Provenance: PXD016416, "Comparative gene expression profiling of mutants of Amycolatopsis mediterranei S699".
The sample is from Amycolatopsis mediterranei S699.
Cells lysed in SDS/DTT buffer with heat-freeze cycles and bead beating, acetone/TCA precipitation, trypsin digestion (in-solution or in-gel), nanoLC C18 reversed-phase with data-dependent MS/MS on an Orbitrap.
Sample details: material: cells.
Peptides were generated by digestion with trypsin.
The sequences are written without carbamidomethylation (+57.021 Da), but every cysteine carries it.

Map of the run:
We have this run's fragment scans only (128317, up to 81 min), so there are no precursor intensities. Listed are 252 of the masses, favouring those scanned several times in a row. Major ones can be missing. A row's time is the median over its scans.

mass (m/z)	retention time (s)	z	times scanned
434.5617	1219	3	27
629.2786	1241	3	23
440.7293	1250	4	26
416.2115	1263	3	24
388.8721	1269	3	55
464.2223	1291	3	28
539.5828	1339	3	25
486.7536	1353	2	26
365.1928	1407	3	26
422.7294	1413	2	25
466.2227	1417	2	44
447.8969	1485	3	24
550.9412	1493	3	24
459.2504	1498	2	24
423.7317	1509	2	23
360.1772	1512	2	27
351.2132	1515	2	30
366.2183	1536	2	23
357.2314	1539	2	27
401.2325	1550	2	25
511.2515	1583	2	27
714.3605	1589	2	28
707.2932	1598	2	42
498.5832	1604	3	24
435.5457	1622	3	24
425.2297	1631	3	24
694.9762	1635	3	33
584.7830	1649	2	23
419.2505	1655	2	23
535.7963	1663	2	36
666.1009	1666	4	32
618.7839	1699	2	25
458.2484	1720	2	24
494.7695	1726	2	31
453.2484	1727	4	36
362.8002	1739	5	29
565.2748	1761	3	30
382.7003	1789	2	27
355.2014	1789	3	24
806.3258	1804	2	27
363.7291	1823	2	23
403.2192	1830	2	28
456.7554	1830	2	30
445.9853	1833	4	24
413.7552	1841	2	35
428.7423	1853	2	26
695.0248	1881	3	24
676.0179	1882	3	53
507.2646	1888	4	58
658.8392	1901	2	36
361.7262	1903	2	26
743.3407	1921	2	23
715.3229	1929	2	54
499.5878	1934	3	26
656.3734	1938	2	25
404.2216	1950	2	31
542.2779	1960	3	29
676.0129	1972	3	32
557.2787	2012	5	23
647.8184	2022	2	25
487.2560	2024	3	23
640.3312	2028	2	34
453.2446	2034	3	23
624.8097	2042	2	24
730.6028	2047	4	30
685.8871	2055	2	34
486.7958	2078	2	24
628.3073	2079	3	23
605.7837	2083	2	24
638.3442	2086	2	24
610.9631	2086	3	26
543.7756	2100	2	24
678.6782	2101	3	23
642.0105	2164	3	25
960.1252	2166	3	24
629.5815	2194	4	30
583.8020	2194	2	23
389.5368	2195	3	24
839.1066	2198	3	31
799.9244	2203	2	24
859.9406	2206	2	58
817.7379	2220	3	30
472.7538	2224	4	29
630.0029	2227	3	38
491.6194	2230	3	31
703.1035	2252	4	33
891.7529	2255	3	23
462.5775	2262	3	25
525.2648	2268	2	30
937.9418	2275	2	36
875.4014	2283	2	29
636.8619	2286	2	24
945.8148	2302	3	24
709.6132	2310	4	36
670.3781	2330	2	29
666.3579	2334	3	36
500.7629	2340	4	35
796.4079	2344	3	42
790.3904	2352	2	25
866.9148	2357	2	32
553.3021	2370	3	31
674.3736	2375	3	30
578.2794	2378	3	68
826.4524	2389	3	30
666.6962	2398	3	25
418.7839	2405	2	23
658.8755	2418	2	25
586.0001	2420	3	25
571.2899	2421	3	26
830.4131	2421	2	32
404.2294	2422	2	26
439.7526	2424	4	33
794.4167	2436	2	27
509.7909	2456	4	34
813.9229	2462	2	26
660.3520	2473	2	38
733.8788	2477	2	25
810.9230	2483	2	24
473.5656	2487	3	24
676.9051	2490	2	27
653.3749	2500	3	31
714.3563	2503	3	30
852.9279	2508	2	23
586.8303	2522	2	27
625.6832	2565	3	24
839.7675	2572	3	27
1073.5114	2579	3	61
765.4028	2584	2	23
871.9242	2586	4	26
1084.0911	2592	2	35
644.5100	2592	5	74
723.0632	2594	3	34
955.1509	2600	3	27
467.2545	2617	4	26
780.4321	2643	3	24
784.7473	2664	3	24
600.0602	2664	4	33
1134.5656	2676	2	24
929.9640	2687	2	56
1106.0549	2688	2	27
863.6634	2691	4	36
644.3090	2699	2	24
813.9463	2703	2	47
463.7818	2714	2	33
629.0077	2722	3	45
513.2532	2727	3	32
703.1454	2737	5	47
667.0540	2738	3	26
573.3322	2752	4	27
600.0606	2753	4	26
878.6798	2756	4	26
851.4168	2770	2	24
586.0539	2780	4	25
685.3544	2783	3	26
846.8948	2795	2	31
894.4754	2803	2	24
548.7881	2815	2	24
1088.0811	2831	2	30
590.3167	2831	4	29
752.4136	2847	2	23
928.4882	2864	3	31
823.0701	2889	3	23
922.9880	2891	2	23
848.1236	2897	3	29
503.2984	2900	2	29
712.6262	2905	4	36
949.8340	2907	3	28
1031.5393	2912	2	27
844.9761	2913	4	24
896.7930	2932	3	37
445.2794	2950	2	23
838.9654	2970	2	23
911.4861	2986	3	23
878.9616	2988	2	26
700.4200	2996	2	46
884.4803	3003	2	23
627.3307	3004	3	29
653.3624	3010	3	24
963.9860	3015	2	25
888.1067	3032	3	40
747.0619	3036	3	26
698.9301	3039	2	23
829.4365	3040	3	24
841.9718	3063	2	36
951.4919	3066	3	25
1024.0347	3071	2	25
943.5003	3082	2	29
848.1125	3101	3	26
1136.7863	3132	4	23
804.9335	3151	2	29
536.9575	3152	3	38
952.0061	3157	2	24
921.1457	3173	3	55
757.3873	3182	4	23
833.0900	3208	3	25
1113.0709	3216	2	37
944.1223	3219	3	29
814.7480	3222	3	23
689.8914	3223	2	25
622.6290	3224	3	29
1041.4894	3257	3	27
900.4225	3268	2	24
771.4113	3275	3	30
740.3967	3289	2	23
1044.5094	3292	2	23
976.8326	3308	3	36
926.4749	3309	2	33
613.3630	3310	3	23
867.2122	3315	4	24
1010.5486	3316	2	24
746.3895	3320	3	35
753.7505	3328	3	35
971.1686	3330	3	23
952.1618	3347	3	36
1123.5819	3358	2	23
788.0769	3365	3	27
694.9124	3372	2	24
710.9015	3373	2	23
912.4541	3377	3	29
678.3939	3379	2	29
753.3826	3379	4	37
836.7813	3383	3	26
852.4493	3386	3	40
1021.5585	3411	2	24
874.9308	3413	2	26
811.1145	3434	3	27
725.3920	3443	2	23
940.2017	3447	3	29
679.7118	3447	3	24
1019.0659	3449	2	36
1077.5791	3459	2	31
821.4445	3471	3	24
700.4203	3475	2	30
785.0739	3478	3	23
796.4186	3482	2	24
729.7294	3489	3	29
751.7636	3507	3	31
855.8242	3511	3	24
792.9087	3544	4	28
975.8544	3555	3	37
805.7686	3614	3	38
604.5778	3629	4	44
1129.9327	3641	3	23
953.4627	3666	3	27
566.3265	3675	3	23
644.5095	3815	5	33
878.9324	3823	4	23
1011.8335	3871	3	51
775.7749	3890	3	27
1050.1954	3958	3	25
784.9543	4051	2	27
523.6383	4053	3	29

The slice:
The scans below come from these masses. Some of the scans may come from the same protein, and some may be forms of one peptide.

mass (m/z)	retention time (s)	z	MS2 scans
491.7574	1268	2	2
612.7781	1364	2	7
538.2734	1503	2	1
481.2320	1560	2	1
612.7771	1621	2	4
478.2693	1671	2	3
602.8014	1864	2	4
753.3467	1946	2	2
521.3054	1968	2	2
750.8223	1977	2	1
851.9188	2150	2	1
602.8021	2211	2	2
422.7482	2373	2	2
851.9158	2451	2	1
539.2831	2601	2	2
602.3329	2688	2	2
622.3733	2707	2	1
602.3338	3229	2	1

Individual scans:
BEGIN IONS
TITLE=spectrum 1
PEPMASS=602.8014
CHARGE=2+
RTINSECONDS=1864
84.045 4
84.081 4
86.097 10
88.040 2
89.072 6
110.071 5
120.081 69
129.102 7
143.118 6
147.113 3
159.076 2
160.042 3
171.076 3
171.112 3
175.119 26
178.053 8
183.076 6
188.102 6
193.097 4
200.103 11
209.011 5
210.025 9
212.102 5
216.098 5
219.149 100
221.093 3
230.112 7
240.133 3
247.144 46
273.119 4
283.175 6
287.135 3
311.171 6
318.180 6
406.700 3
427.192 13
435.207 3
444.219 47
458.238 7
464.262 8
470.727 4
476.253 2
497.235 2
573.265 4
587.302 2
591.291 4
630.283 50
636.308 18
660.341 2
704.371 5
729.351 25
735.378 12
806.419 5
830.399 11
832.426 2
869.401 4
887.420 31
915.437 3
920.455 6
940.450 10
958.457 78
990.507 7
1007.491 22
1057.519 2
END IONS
Putative IDs:
- FVAGTVGEPGDR - 99%
Protein: DUF3090 domain-containing protein (RAM_23740, A0A9R0UA11)
Fragment ions: 84.045 imm E-H2O, 88.040 imm D, 120.081 imm F, 143.118 internal VA-CO, 159.076 internal GT, 171.112 internal VA, 175.119 y1, 212.102 internal AGT-H2O, 219.149 a2, 230.112 internal AGT, 247.144 b2, 273.119 y2-NH3, 318.180 b3, 406.700 y8-H2O++, 427.192 y4-NH3, 435.207 y9-H2O++, 444.219 y4, 458.238 b5-H2O, 470.727 y10-H2O++, 476.253 b5, 573.265 y5, 630.283 y6, 729.351 y7, 830.399 y8, 869.401 y9-H2O, 887.420 y9, 940.450 y10-H2O, 958.457 y10, 1057.519 y11
Looks chimeric with: AQSNAVGDAFAR [z=2] - 200.103 b2, 287.135 b3, 464.262 y4, 636.308 y6, 735.378 y7, 806.419 y8, 920.455 y9, 1007.491 y10

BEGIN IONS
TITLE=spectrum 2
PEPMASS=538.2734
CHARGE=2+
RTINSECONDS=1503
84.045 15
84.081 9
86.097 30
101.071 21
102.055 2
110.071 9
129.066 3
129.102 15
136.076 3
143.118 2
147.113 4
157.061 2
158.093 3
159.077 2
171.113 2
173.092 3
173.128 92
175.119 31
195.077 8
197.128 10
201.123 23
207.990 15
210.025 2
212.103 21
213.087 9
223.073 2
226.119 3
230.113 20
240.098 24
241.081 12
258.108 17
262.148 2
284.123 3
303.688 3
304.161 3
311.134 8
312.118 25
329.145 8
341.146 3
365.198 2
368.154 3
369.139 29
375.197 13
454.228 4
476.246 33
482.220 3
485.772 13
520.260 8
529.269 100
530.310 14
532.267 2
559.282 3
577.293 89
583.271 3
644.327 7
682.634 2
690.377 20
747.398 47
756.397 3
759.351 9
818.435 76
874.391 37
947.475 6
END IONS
Putative IDs:
- QEAGLTTAER - 99%
Protein: Band 7 domain-containing protein (RAM_23765, A0A9R0NZ04)
Fragment ions: 84.045 imm E-H2O, 86.097 imm L/I, 101.071 a1, 102.055 imm E, 129.066 internal AG, 143.118 internal GL-CO, 158.093 y1-NH3, 171.113 internal GL, 173.092 internal TA, 175.119 y1, 230.113 a2, 240.098 b2-H2O, 241.081 b2-NH3, 258.108 b2, 304.161 y2, 311.134 b3-H2O, 312.118 b3-NH3, 329.145 b3, 365.198 y7-H2O++, 368.154 b4-H2O, 369.139 b4-NH3, 375.197 y3, 476.246 y4, 482.220 b5-NH3, 529.269 precursor-H2O++, 559.282 y5-H2O, 577.293 y5, 583.271 b6-NH3, 690.377 y6, 747.398 y7, 818.435 y8, 947.475 y9

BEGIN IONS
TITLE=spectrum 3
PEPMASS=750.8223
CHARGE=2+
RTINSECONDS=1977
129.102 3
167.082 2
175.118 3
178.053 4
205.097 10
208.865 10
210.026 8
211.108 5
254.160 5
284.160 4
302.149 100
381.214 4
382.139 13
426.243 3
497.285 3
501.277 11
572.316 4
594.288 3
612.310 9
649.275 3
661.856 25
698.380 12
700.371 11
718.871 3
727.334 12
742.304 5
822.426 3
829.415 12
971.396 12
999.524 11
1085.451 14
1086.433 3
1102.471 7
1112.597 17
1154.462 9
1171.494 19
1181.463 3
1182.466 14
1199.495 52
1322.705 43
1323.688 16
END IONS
Putative IDs:
- RPTAADDEDNNPW - 99%
Protein: YbaB/EbfC DNA-binding family protein (RAM_26665, A0A9R0P059)
Fragment ions: 205.097 y1, 254.160 b2, 302.149 y2, 426.243 b4, 497.285 b5, 594.288 b6-H2O, 612.310 b6, 727.334 b7, 742.304 precursor-NH3++, 971.396 b9, 1085.451 b10, 1171.494 a11, 1181.463 b11-H2O, 1182.466 b11-NH3, 1199.495 b11

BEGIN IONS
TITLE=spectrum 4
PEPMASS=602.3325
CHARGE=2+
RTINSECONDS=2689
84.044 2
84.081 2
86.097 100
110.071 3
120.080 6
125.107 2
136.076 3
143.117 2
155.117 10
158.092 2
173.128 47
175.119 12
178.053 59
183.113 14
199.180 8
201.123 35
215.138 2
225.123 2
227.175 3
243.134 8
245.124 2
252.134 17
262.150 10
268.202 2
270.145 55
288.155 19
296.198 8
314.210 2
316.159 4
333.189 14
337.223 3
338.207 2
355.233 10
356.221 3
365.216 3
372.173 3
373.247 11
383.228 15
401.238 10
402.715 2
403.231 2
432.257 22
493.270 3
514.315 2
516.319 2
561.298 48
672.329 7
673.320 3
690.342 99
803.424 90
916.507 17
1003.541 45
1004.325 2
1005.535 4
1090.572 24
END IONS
Putative IDs:
- LSSLLEEVASR - 99%
Protein: DUF3090 domain-containing protein (RAM_23740, A0A9R0UA11)
Fragment ions: 84.044 imm E-H2O, 86.097 imm L/I, 158.092 y1-NH3, 173.128 a2, 175.119 y1, 183.113 b2-H2O, 199.180 internal LL-CO, 201.123 b2, 215.138 internal LE-CO, 225.123 internal LE-H2O, 227.175 internal LL, 243.134 internal LE, 245.124 y2-NH3, 262.150 y2, 270.145 b3-H2O, 288.155 b3, 296.198 internal SLL-H2O, 314.210 internal SLL, 316.159 y3-NH3, 333.189 y3, 372.173 internal LEE, 373.247 a4, 383.228 b4-H2O, 401.238 b4, 432.257 y4, 493.270 y9-H2O++, 561.298 y5, 672.329 y6-H2O, 673.320 y6-NH3, 690.342 y6, 803.424 y7, 916.507 y8, 1003.541 y9, 1090.572 y10

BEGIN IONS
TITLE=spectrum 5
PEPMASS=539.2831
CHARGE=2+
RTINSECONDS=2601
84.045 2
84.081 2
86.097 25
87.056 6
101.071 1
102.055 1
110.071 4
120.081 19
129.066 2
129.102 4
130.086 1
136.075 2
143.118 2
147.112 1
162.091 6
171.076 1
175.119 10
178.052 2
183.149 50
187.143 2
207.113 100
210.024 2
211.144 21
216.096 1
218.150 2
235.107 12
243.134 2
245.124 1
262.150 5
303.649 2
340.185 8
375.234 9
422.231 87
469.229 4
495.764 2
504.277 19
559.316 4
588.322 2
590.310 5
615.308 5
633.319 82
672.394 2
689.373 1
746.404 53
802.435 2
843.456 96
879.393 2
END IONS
Putative IDs:
- SFPLEELSR - 99%
Protein: YbaB/EbfC DNA-binding family protein (RAM_26665, A0A9R0P059)
Fragment ions: 84.045 imm E-H2O, 86.097 imm L/I, 102.055 imm E, 120.081 imm F, 175.119 y1, 183.149 internal PL-CO, 207.113 a2, 211.144 internal PL, 235.107 b2, 243.134 internal LE, 245.124 y2-NH3, 262.150 y2, 340.185 internal PLE, 375.234 y3, 422.231 y7++, 469.229 internal PLEE, 495.764 y8++, 504.277 y4, 615.308 y5-H2O, 633.319 y5, 746.404 y6, 843.456 y7

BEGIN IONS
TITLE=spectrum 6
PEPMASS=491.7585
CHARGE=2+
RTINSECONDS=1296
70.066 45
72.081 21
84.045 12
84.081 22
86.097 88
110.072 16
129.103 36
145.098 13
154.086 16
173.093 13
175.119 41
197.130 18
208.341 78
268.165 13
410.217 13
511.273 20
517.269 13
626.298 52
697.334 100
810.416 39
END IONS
Putative IDs:
- ATLADAQHR - 99%
Protein: DUF8083 domain-containing protein (RAM_46280, A0A9R0P7T5)
Fragment ions: 84.045 imm Q-NH3, 86.097 imm L/I, 110.072 imm H, 145.098 a2, 173.093 b2, 175.119 y1, 268.165 b3-H2O, 511.273 y4, 626.298 y5, 697.334 y6, 810.416 y7

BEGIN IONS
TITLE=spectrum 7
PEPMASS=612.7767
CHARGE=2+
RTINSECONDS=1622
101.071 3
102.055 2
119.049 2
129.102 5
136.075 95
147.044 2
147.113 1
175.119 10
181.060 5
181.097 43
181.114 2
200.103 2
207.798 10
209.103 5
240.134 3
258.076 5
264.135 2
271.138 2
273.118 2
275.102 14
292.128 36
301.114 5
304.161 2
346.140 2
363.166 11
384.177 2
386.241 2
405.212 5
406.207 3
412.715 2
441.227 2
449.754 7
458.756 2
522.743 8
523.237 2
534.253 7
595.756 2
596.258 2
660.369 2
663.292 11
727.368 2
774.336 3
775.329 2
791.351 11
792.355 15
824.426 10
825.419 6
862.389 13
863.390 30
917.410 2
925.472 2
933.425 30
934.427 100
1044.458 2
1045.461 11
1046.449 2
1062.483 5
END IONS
Putative IDs:
- YQAAQEETER - 99%
Protein: YbaB/EbfC DNA-binding family protein (RAM_26665, A0A9R0P059)
Fragment ions: 101.071 imm Q, 102.055 imm E, 136.075 imm Y, 175.119 y1, 200.103 internal QA, 264.135 a2, 271.138 internal QAA, 275.102 b2-NH3, 292.128 b2, 304.161 y2, 346.140 b3-NH3, 363.166 b3, 405.212 y3, 534.253 y4, 663.292 y5, 791.351 y6, 862.389 y7, 933.425 y8, 1044.458 y9-NH3

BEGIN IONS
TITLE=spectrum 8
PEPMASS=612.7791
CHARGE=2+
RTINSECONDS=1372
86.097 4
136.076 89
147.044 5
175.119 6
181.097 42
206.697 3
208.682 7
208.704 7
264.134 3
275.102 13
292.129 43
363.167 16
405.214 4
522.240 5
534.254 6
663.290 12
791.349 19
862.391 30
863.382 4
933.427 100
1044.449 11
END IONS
Same precursor as scan 7, but 4 min earlier. Recurring here: scan 7's b3, y1, y3, y4, y5, y6, y7 and y8.
Putative IDs:
- YQAAQEETER - 99%
Protein: YbaB/EbfC DNA-binding family protein (RAM_26665, A0A9R0P059)
Fragment ions: 136.076 imm Y, 175.119 y1, 264.134 a2, 275.102 b2-NH3, 292.129 b2, 363.167 b3, 405.214 y3, 522.240 y9-H2O++, 534.254 y4, 663.290 y5, 791.349 y6, 862.391 y7, 933.427 y8, 1044.449 y9-NH3

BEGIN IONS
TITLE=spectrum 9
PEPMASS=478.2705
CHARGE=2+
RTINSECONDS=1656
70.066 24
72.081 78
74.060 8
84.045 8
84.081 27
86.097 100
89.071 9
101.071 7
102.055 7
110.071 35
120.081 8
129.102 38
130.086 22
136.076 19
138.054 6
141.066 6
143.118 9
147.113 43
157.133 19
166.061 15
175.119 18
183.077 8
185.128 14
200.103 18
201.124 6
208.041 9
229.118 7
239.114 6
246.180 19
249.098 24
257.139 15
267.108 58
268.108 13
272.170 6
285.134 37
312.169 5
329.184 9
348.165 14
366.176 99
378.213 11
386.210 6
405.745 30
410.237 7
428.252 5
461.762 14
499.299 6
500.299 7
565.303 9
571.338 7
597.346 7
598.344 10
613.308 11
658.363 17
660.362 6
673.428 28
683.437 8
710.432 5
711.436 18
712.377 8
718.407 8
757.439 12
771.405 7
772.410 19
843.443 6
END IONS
Putative IDs:
- LASNALNPR - 99%
Protein: TIGR02569 family protein (RAM_05690, A0A9R0U6L2)
Fragment ions: 70.066 imm P, 86.097 imm L/I, 157.133 a2, 175.119 y1, 185.128 b2, 272.170 y2, 386.210 b4, 499.299 y4, 771.405 y7

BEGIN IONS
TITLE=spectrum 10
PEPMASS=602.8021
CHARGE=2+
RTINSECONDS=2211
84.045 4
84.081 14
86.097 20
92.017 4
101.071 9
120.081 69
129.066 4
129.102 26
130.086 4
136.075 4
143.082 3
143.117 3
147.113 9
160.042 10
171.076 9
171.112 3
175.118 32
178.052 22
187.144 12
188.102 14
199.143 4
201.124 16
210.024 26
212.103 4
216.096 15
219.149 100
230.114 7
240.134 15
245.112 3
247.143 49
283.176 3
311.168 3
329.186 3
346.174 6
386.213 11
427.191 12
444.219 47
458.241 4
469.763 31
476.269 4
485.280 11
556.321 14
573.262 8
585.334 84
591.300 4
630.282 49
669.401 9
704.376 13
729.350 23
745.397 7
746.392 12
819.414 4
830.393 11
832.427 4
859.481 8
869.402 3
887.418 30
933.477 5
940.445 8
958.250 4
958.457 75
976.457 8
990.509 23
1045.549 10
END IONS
The same precursor as scan 1, but 6 min later. The peaks in common include that scan's y1, y4, y5, y6, y7, y8, y9 and y10.
Putative IDs:
- FVAGTVGEPGDR - 99%
Protein: DUF3090 domain-containing protein (RAM_23740, A0A9R0UA11)
Fragment ions: 84.045 imm E-H2O, 101.071 internal AG-CO, 120.081 imm F, 129.066 internal AG, 143.117 internal VA-CO, 171.112 internal VA, 175.118 y1, 201.124 internal TV, 212.103 internal AGT-H2O, 219.149 a2, 230.114 internal AGT, 247.143 b2, 427.191 y4-NH3, 444.219 y4, 458.241 b5-H2O, 573.262 y5, 630.282 y6, 729.350 y7, 830.393 y8, 869.402 y9-H2O, 887.418 y9, 940.445 y10-H2O, 958.457 y10

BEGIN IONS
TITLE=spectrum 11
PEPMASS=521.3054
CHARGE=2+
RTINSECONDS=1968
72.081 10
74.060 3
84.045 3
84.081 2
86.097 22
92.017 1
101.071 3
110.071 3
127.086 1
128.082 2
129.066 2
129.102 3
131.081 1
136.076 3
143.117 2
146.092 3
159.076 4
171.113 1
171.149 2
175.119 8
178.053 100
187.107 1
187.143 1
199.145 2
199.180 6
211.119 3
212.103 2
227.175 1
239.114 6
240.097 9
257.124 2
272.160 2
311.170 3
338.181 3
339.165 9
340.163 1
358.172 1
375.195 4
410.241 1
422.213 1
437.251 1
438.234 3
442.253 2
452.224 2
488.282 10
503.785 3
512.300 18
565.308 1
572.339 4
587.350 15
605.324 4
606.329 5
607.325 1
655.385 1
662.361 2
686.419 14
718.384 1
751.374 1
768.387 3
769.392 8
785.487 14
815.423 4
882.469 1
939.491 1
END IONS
Putative IDs:
- QQVVVLAER - 99%
Protein: DUF3090 domain-containing protein (RAM_23740, A0A9R0UA11)
Fragment ions: 72.081 imm V, 84.045 imm E-H2O, 86.097 imm L/I, 101.071 a1, 171.149 internal VV-CO, 175.119 y1, 199.145 internal VV, 239.114 b2-H2O, 240.097 b2-NH3, 257.124 b2, 338.181 b3-H2O, 339.165 b3-NH3, 358.172 y3-NH3, 375.195 y3, 437.251 b4-H2O, 438.234 b4-NH3, 488.282 y4, 512.300 precursor-H2O++, 587.350 y5, 686.419 y6, 785.487 y7

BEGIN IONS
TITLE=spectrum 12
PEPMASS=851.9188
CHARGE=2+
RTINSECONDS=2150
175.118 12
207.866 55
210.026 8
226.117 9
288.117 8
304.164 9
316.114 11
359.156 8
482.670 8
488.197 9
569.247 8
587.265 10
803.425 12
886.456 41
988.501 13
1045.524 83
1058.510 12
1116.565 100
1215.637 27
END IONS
Putative IDs:
- ATADEVAGGQGSELIER - 99%
Protein: ATPase (RAM_44675, A0A9R0P709)
Fragment ions: 175.118 y1, 226.117 b3-H2O, 288.117 internal TAD, 304.164 y2, 316.114 internal ADE, 359.156 b4, 488.197 b5, 569.247 b6-H2O, 587.265 b6, 803.425 y7, 988.501 y9, 1045.524 y10, 1116.565 y11, 1215.637 y12

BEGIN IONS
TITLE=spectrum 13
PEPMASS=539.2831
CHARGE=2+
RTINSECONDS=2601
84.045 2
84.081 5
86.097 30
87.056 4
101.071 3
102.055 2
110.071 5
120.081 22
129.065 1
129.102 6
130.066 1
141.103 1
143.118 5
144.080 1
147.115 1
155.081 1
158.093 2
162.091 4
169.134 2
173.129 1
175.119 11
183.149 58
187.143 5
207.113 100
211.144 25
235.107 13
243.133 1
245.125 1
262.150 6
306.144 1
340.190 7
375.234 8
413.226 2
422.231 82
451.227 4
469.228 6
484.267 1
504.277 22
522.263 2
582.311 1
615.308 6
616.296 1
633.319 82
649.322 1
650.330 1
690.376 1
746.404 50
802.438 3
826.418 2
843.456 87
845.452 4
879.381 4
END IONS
The same precursor as scan 5 and at about the same time. Shared peaks include scan 5's y1, y2, y3, y4, y5, y6, y7 and y7++.
Putative IDs:
- SFPLEELSR - 99%
Protein: YbaB/EbfC DNA-binding family protein (RAM_26665, A0A9R0P059)
Fragment ions: 84.045 imm E-H2O, 86.097 imm L/I, 102.055 imm E, 120.081 imm F, 158.093 y1-NH3, 175.119 y1, 183.149 internal PL-CO, 207.113 a2, 211.144 internal PL, 235.107 b2, 243.133 internal LE, 245.125 y2-NH3, 262.150 y2, 375.234 y3, 413.226 y7-H2O++, 422.231 y7++, 469.228 internal PLEE, 504.277 y4, 582.311 internal PLEEL, 615.308 y5-H2O, 616.296 y5-NH3, 633.319 y5, 746.404 y6, 843.456 y7

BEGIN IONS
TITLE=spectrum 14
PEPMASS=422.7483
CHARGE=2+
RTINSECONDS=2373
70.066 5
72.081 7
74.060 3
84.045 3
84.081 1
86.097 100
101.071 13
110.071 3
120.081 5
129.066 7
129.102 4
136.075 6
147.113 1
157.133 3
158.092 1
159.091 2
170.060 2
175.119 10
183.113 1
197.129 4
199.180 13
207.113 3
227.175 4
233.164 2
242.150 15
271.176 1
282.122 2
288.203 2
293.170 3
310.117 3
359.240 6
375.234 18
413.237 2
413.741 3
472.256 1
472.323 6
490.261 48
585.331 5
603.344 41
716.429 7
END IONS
Putative IDs:
- GALLDSLR - 99%
Protein: YbaB/EbfC DNA-binding family protein (RAM_26665, A0A9R0P059)
Fragment ions: 86.097 imm L/I, 101.071 a2, 129.066 b2, 158.092 y1-NH3, 175.119 y1, 199.180 internal LL-CO, 227.175 internal LL, 242.150 b3, 271.176 y2-NH3, 288.203 y2, 293.170 y5-H2O++, 375.234 y3, 413.237 internal ALLD, 413.741 precursor-H2O++, 472.256 y4-H2O, 490.261 y4, 585.331 y5-H2O, 603.344 y5, 716.429 y6

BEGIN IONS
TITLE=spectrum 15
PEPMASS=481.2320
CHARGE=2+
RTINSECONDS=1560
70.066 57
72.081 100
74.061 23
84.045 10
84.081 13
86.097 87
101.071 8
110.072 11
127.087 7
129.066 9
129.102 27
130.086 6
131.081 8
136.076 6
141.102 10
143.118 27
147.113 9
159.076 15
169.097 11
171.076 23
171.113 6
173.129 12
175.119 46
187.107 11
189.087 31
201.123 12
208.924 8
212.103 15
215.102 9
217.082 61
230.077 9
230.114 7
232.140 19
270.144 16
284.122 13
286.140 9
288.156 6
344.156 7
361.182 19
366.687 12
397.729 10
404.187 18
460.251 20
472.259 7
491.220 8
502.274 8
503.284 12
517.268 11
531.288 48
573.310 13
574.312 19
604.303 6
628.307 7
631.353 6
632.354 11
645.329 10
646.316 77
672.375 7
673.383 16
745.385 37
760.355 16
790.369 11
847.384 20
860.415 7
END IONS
Putative IDs:
- TDVDAVADR - 99%
Protein: TIGR02569 family protein (RAM_05690, A0A9R0U6L2)
Fragment ions: 72.081 imm V, 74.061 a1, 143.118 internal AV-CO, 171.113 internal AV, 175.119 y1, 187.107 internal DV-CO, 189.087 a2, 215.102 internal DV, 217.082 b2, 286.140 internal VDA, 288.156 a3, 344.156 y3-NH3, 361.182 y3, 460.251 y4, 531.288 y5, 628.307 y6-H2O, 646.316 y6, 745.385 y7, 860.415 y8

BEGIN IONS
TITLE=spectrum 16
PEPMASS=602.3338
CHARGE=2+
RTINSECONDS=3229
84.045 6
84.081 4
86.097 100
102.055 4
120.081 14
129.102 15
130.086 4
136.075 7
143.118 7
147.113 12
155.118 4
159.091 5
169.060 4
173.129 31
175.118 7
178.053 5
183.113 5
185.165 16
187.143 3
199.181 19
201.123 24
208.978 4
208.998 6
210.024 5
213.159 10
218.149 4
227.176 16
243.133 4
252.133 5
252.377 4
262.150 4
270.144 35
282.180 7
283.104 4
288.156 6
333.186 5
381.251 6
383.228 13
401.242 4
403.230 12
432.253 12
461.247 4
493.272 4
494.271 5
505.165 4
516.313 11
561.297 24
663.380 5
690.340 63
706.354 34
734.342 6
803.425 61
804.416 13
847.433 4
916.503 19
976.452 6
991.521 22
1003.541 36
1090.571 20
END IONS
Same precursor as scan 4, but 9 min later. The peaks in common include that scan's y3, y4, y5, y6, y7, y8, y9 and y10.
Putative IDs:
- LSSLLEEVASR - 99%
Protein: DUF3090 domain-containing protein (RAM_23740, A0A9R0UA11)
Fragment ions: 84.045 imm E-H2O, 86.097 imm L/I, 102.055 imm E, 173.129 a2, 175.118 y1, 183.113 b2-H2O, 199.181 internal LL-CO, 201.123 b2, 227.176 internal LL, 243.133 internal LE, 262.150 y2, 270.144 b3-H2O, 288.156 b3, 333.186 y3, 383.228 b4-H2O, 401.242 b4, 432.253 y4, 493.272 y9-H2O++, 561.297 y5, 690.340 y6, 803.425 y7, 916.503 y8, 1003.541 y9, 1090.571 y10

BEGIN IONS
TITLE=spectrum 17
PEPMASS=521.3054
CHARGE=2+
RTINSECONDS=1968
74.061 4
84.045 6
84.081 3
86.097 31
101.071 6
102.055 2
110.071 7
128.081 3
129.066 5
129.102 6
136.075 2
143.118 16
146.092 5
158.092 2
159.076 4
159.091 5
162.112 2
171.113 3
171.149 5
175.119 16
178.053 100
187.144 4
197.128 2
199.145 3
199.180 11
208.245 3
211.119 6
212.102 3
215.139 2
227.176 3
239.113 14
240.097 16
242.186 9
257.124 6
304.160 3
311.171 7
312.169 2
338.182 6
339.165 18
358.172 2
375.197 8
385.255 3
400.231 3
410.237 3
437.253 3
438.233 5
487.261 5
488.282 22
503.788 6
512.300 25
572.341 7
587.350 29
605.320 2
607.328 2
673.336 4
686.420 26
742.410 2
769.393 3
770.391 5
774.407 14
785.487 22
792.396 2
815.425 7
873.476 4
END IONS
Same precursor as scan 11 and at about the same time. Shared peaks include scan 11's b2, y1, y3, y4, y5, y6 and y7.
Putative IDs:
- QQVVVLAER - 99%
Protein: DUF3090 domain-containing protein (RAM_23740, A0A9R0UA11)
Fragment ions: 84.045 imm E-H2O, 86.097 imm L/I, 101.071 a1, 102.055 imm E, 158.092 y1-NH3, 171.149 internal VV-CO, 175.119 y1, 199.145 internal VV, 239.113 b2-H2O, 240.097 b2-NH3, 257.124 b2, 304.160 y2, 338.182 b3-H2O, 339.165 b3-NH3, 358.172 y3-NH3, 375.197 y3, 437.253 b4-H2O, 438.233 b4-NH3, 488.282 y4, 512.300 precursor-H2O++, 587.350 y5, 686.420 y6, 785.487 y7
Looks chimeric with: TVHGTAPAGVWSAPGR [z=3] - 400.231 y4, 487.261 y5, 673.336 y6, 792.396 b9

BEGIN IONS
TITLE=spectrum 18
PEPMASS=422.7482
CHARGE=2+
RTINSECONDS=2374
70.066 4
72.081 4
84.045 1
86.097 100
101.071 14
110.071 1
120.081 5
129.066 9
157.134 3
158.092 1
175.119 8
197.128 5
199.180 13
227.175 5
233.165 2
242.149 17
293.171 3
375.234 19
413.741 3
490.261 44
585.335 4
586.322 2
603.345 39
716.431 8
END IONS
Same precursor as scan 14 and at about the same time. Recurring here: that scan's b2, b3, y1, y3, y4, y5 and y6.
Putative IDs:
- GALLDSLR - 99%
Protein: YbaB/EbfC DNA-binding family protein (RAM_26665, A0A9R0P059)
Fragment ions: 86.097 imm L/I, 101.071 a2, 129.066 b2, 158.092 y1-NH3, 175.119 y1, 199.180 internal LL-CO, 227.175 internal LL, 242.149 b3, 293.171 y5-H2O++, 375.234 y3, 413.741 precursor-H2O++, 490.261 y4, 585.335 y5-H2O, 586.322 y5-NH3, 603.345 y5, 716.431 y6

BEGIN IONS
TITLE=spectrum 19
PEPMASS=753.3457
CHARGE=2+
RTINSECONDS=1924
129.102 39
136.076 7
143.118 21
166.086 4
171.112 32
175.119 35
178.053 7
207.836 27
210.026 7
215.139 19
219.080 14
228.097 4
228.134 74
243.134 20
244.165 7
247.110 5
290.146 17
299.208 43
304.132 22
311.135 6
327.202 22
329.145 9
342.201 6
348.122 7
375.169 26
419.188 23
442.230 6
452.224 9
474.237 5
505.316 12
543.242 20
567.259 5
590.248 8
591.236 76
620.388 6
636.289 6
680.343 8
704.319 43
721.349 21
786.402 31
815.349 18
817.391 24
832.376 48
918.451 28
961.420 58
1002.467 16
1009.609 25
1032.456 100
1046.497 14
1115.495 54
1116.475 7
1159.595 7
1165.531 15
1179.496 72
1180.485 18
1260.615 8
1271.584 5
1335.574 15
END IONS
Putative IDs:
- VAGVM(+15.99)AEQLGDEDR - 99%
Protein: YbaB/EbfC DNA-binding family protein (RAM_26665, A0A9R0P059)
Fragment ions: 143.118 a2, 171.112 b2, 175.119 y1, 219.080 internal M(+15.99)A, 228.134 b3, 247.110 internal VM(+15.99), 290.146 y2, 299.208 a4, 304.132 internal GVM(+15.99), 311.135 internal AEQ-H2O, 327.202 b4, 329.145 internal AEQ, 348.122 internal M(+15.99)AE, 375.169 internal AGVM(+15.99), 419.188 y3, 442.230 internal AEQL, 474.237 b5, 590.248 y10++, 591.236 y5, 704.319 y6, 721.349 precursor-CH4SO++, 815.349 y7-NH3, 832.376 y7, 961.420 y8, 1032.456 y9, 1115.495 y10-CH4SO, 1179.496 y10, 1271.584 y12-CH4SO, 1335.574 y12
Looks chimeric with: EIVYSEPAGTTDPK [z=2] - 243.134 b2, 244.165 y2, 342.201 b3, 786.402 y8, 1002.467 y10, 1165.531 y11

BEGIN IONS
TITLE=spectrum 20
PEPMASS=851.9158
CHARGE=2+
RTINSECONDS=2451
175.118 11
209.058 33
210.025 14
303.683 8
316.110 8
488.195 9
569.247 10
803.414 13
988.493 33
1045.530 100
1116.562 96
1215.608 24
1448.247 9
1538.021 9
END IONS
The same precursor as scan 12, but 5 min later. The peaks in common include scan 12's b5, y1, y7, y9, y10 and y11.
Putative IDs:
- ATADEVAGGQGSELIER - 90%
Protein: ATPase (RAM_44675, A0A9R0P709)
Fragment ions: 175.118 y1, 316.110 internal ADE, 488.195 b5, 569.247 b6-H2O, 803.414 y7, 988.493 y9, 1045.530 y10, 1116.562 y11, 1215.608 y12

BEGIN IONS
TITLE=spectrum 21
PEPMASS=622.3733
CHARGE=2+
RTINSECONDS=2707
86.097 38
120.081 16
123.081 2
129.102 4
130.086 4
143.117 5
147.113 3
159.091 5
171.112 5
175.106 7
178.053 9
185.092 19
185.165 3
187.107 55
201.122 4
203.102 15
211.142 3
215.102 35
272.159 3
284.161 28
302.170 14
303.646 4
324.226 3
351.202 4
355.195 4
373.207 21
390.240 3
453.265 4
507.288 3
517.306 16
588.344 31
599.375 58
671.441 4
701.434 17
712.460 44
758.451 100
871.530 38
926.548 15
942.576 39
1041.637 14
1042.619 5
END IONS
Putative IDs:
- TTVALGIASAALR - 99%
Protein: Plasmid partitioning protein (RAM_32175, A0A9R0UBM9)
Fragment ions: 86.097 imm L/I, 143.117 internal VA-CO, 171.112 internal VA, 175.106 a2, 185.092 b2-H2O, 201.122 internal TV, 203.102 b2, 272.159 internal TVA, 284.161 b3-H2O, 302.170 b3, 355.195 b4-H2O, 373.207 b4, 517.306 y5, 588.344 y6, 701.434 y7, 758.451 y8, 871.530 y9, 942.576 y10, 1041.637 y11

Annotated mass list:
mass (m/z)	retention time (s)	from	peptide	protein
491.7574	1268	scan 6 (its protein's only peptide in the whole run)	ATLADAQHR	DUF8083 domain-containing protein (A0A9R0P7T5) (rests on one peptide)
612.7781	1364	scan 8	YQAAQEETER	YbaB/EbfC DNA-binding family protein (A0A9R0P059)
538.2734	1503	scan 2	QEAGLTTAER	Band 7 domain-containing protein (A0A9R0NZ04)
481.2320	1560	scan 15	TDVDAVADR	TIGR02569 family protein (A0A9R0U6L2)
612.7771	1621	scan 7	YQAAQEETER	YbaB/EbfC DNA-binding family protein (A0A9R0P059)
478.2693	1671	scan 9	LASNALNPR	TIGR02569 family protein (A0A9R0U6L2)
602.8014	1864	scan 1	FVAGTVGEPGDR	DUF3090 domain-containing protein (A0A9R0UA11)
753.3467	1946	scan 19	VAGVM(+15.99)AEQLGDEDR	YbaB/EbfC DNA-binding family protein (A0A9R0P059)
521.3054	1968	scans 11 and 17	QQVVVLAER	DUF3090 domain-containing protein (A0A9R0UA11)
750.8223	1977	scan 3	RPTAADDEDNNPW	YbaB/EbfC DNA-binding family protein (A0A9R0P059)
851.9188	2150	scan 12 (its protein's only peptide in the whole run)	ATADEVAGGQGSELIER	ATPase (A0A9R0P709) (rests on one peptide)
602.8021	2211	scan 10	FVAGTVGEPGDR	DUF3090 domain-containing protein (A0A9R0UA11)
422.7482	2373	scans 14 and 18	GALLDSLR	YbaB/EbfC DNA-binding family protein (A0A9R0P059)
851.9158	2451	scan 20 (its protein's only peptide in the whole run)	ATADEVAGGQGSELIER	ATPase (A0A9R0P709) (rests on one peptide)
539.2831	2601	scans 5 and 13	SFPLEELSR	YbaB/EbfC DNA-binding family protein (A0A9R0P059)
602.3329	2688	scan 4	LSSLLEEVASR	DUF3090 domain-containing protein (A0A9R0UA11)
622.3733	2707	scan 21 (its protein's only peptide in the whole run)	TTVALGIASAALR	Plasmid partitioning protein (A0A9R0UBM9) (rests on one peptide)
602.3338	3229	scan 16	LSSLLEEVASR	DUF3090 domain-containing protein (A0A9R0UA11)

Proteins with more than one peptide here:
- Scans 1, 4, 10, 11, 16 and 17: 3 peptides of DUF3090 domain-containing protein (RAM_23740, A0A9R0UA11). These scans cover residues 14-25 and 45-64 of its 192 residues.
- Scans 3, 5, 7, 8, 13, 14, 18 and 19: 5 peptides of YbaB/EbfC DNA-binding family protein (RAM_26665, A0A9R0P059). These scans cover residues 35-44, 77-85, 102-115, 119-126 and 169-181 of its 181 residues.
- Scans 9 and 15: 2 peptides of TIGR02569 family protein (RAM_05690, A0A9R0U6L2). These scans cover residues 122-130 and 237-245 of its 265 residues.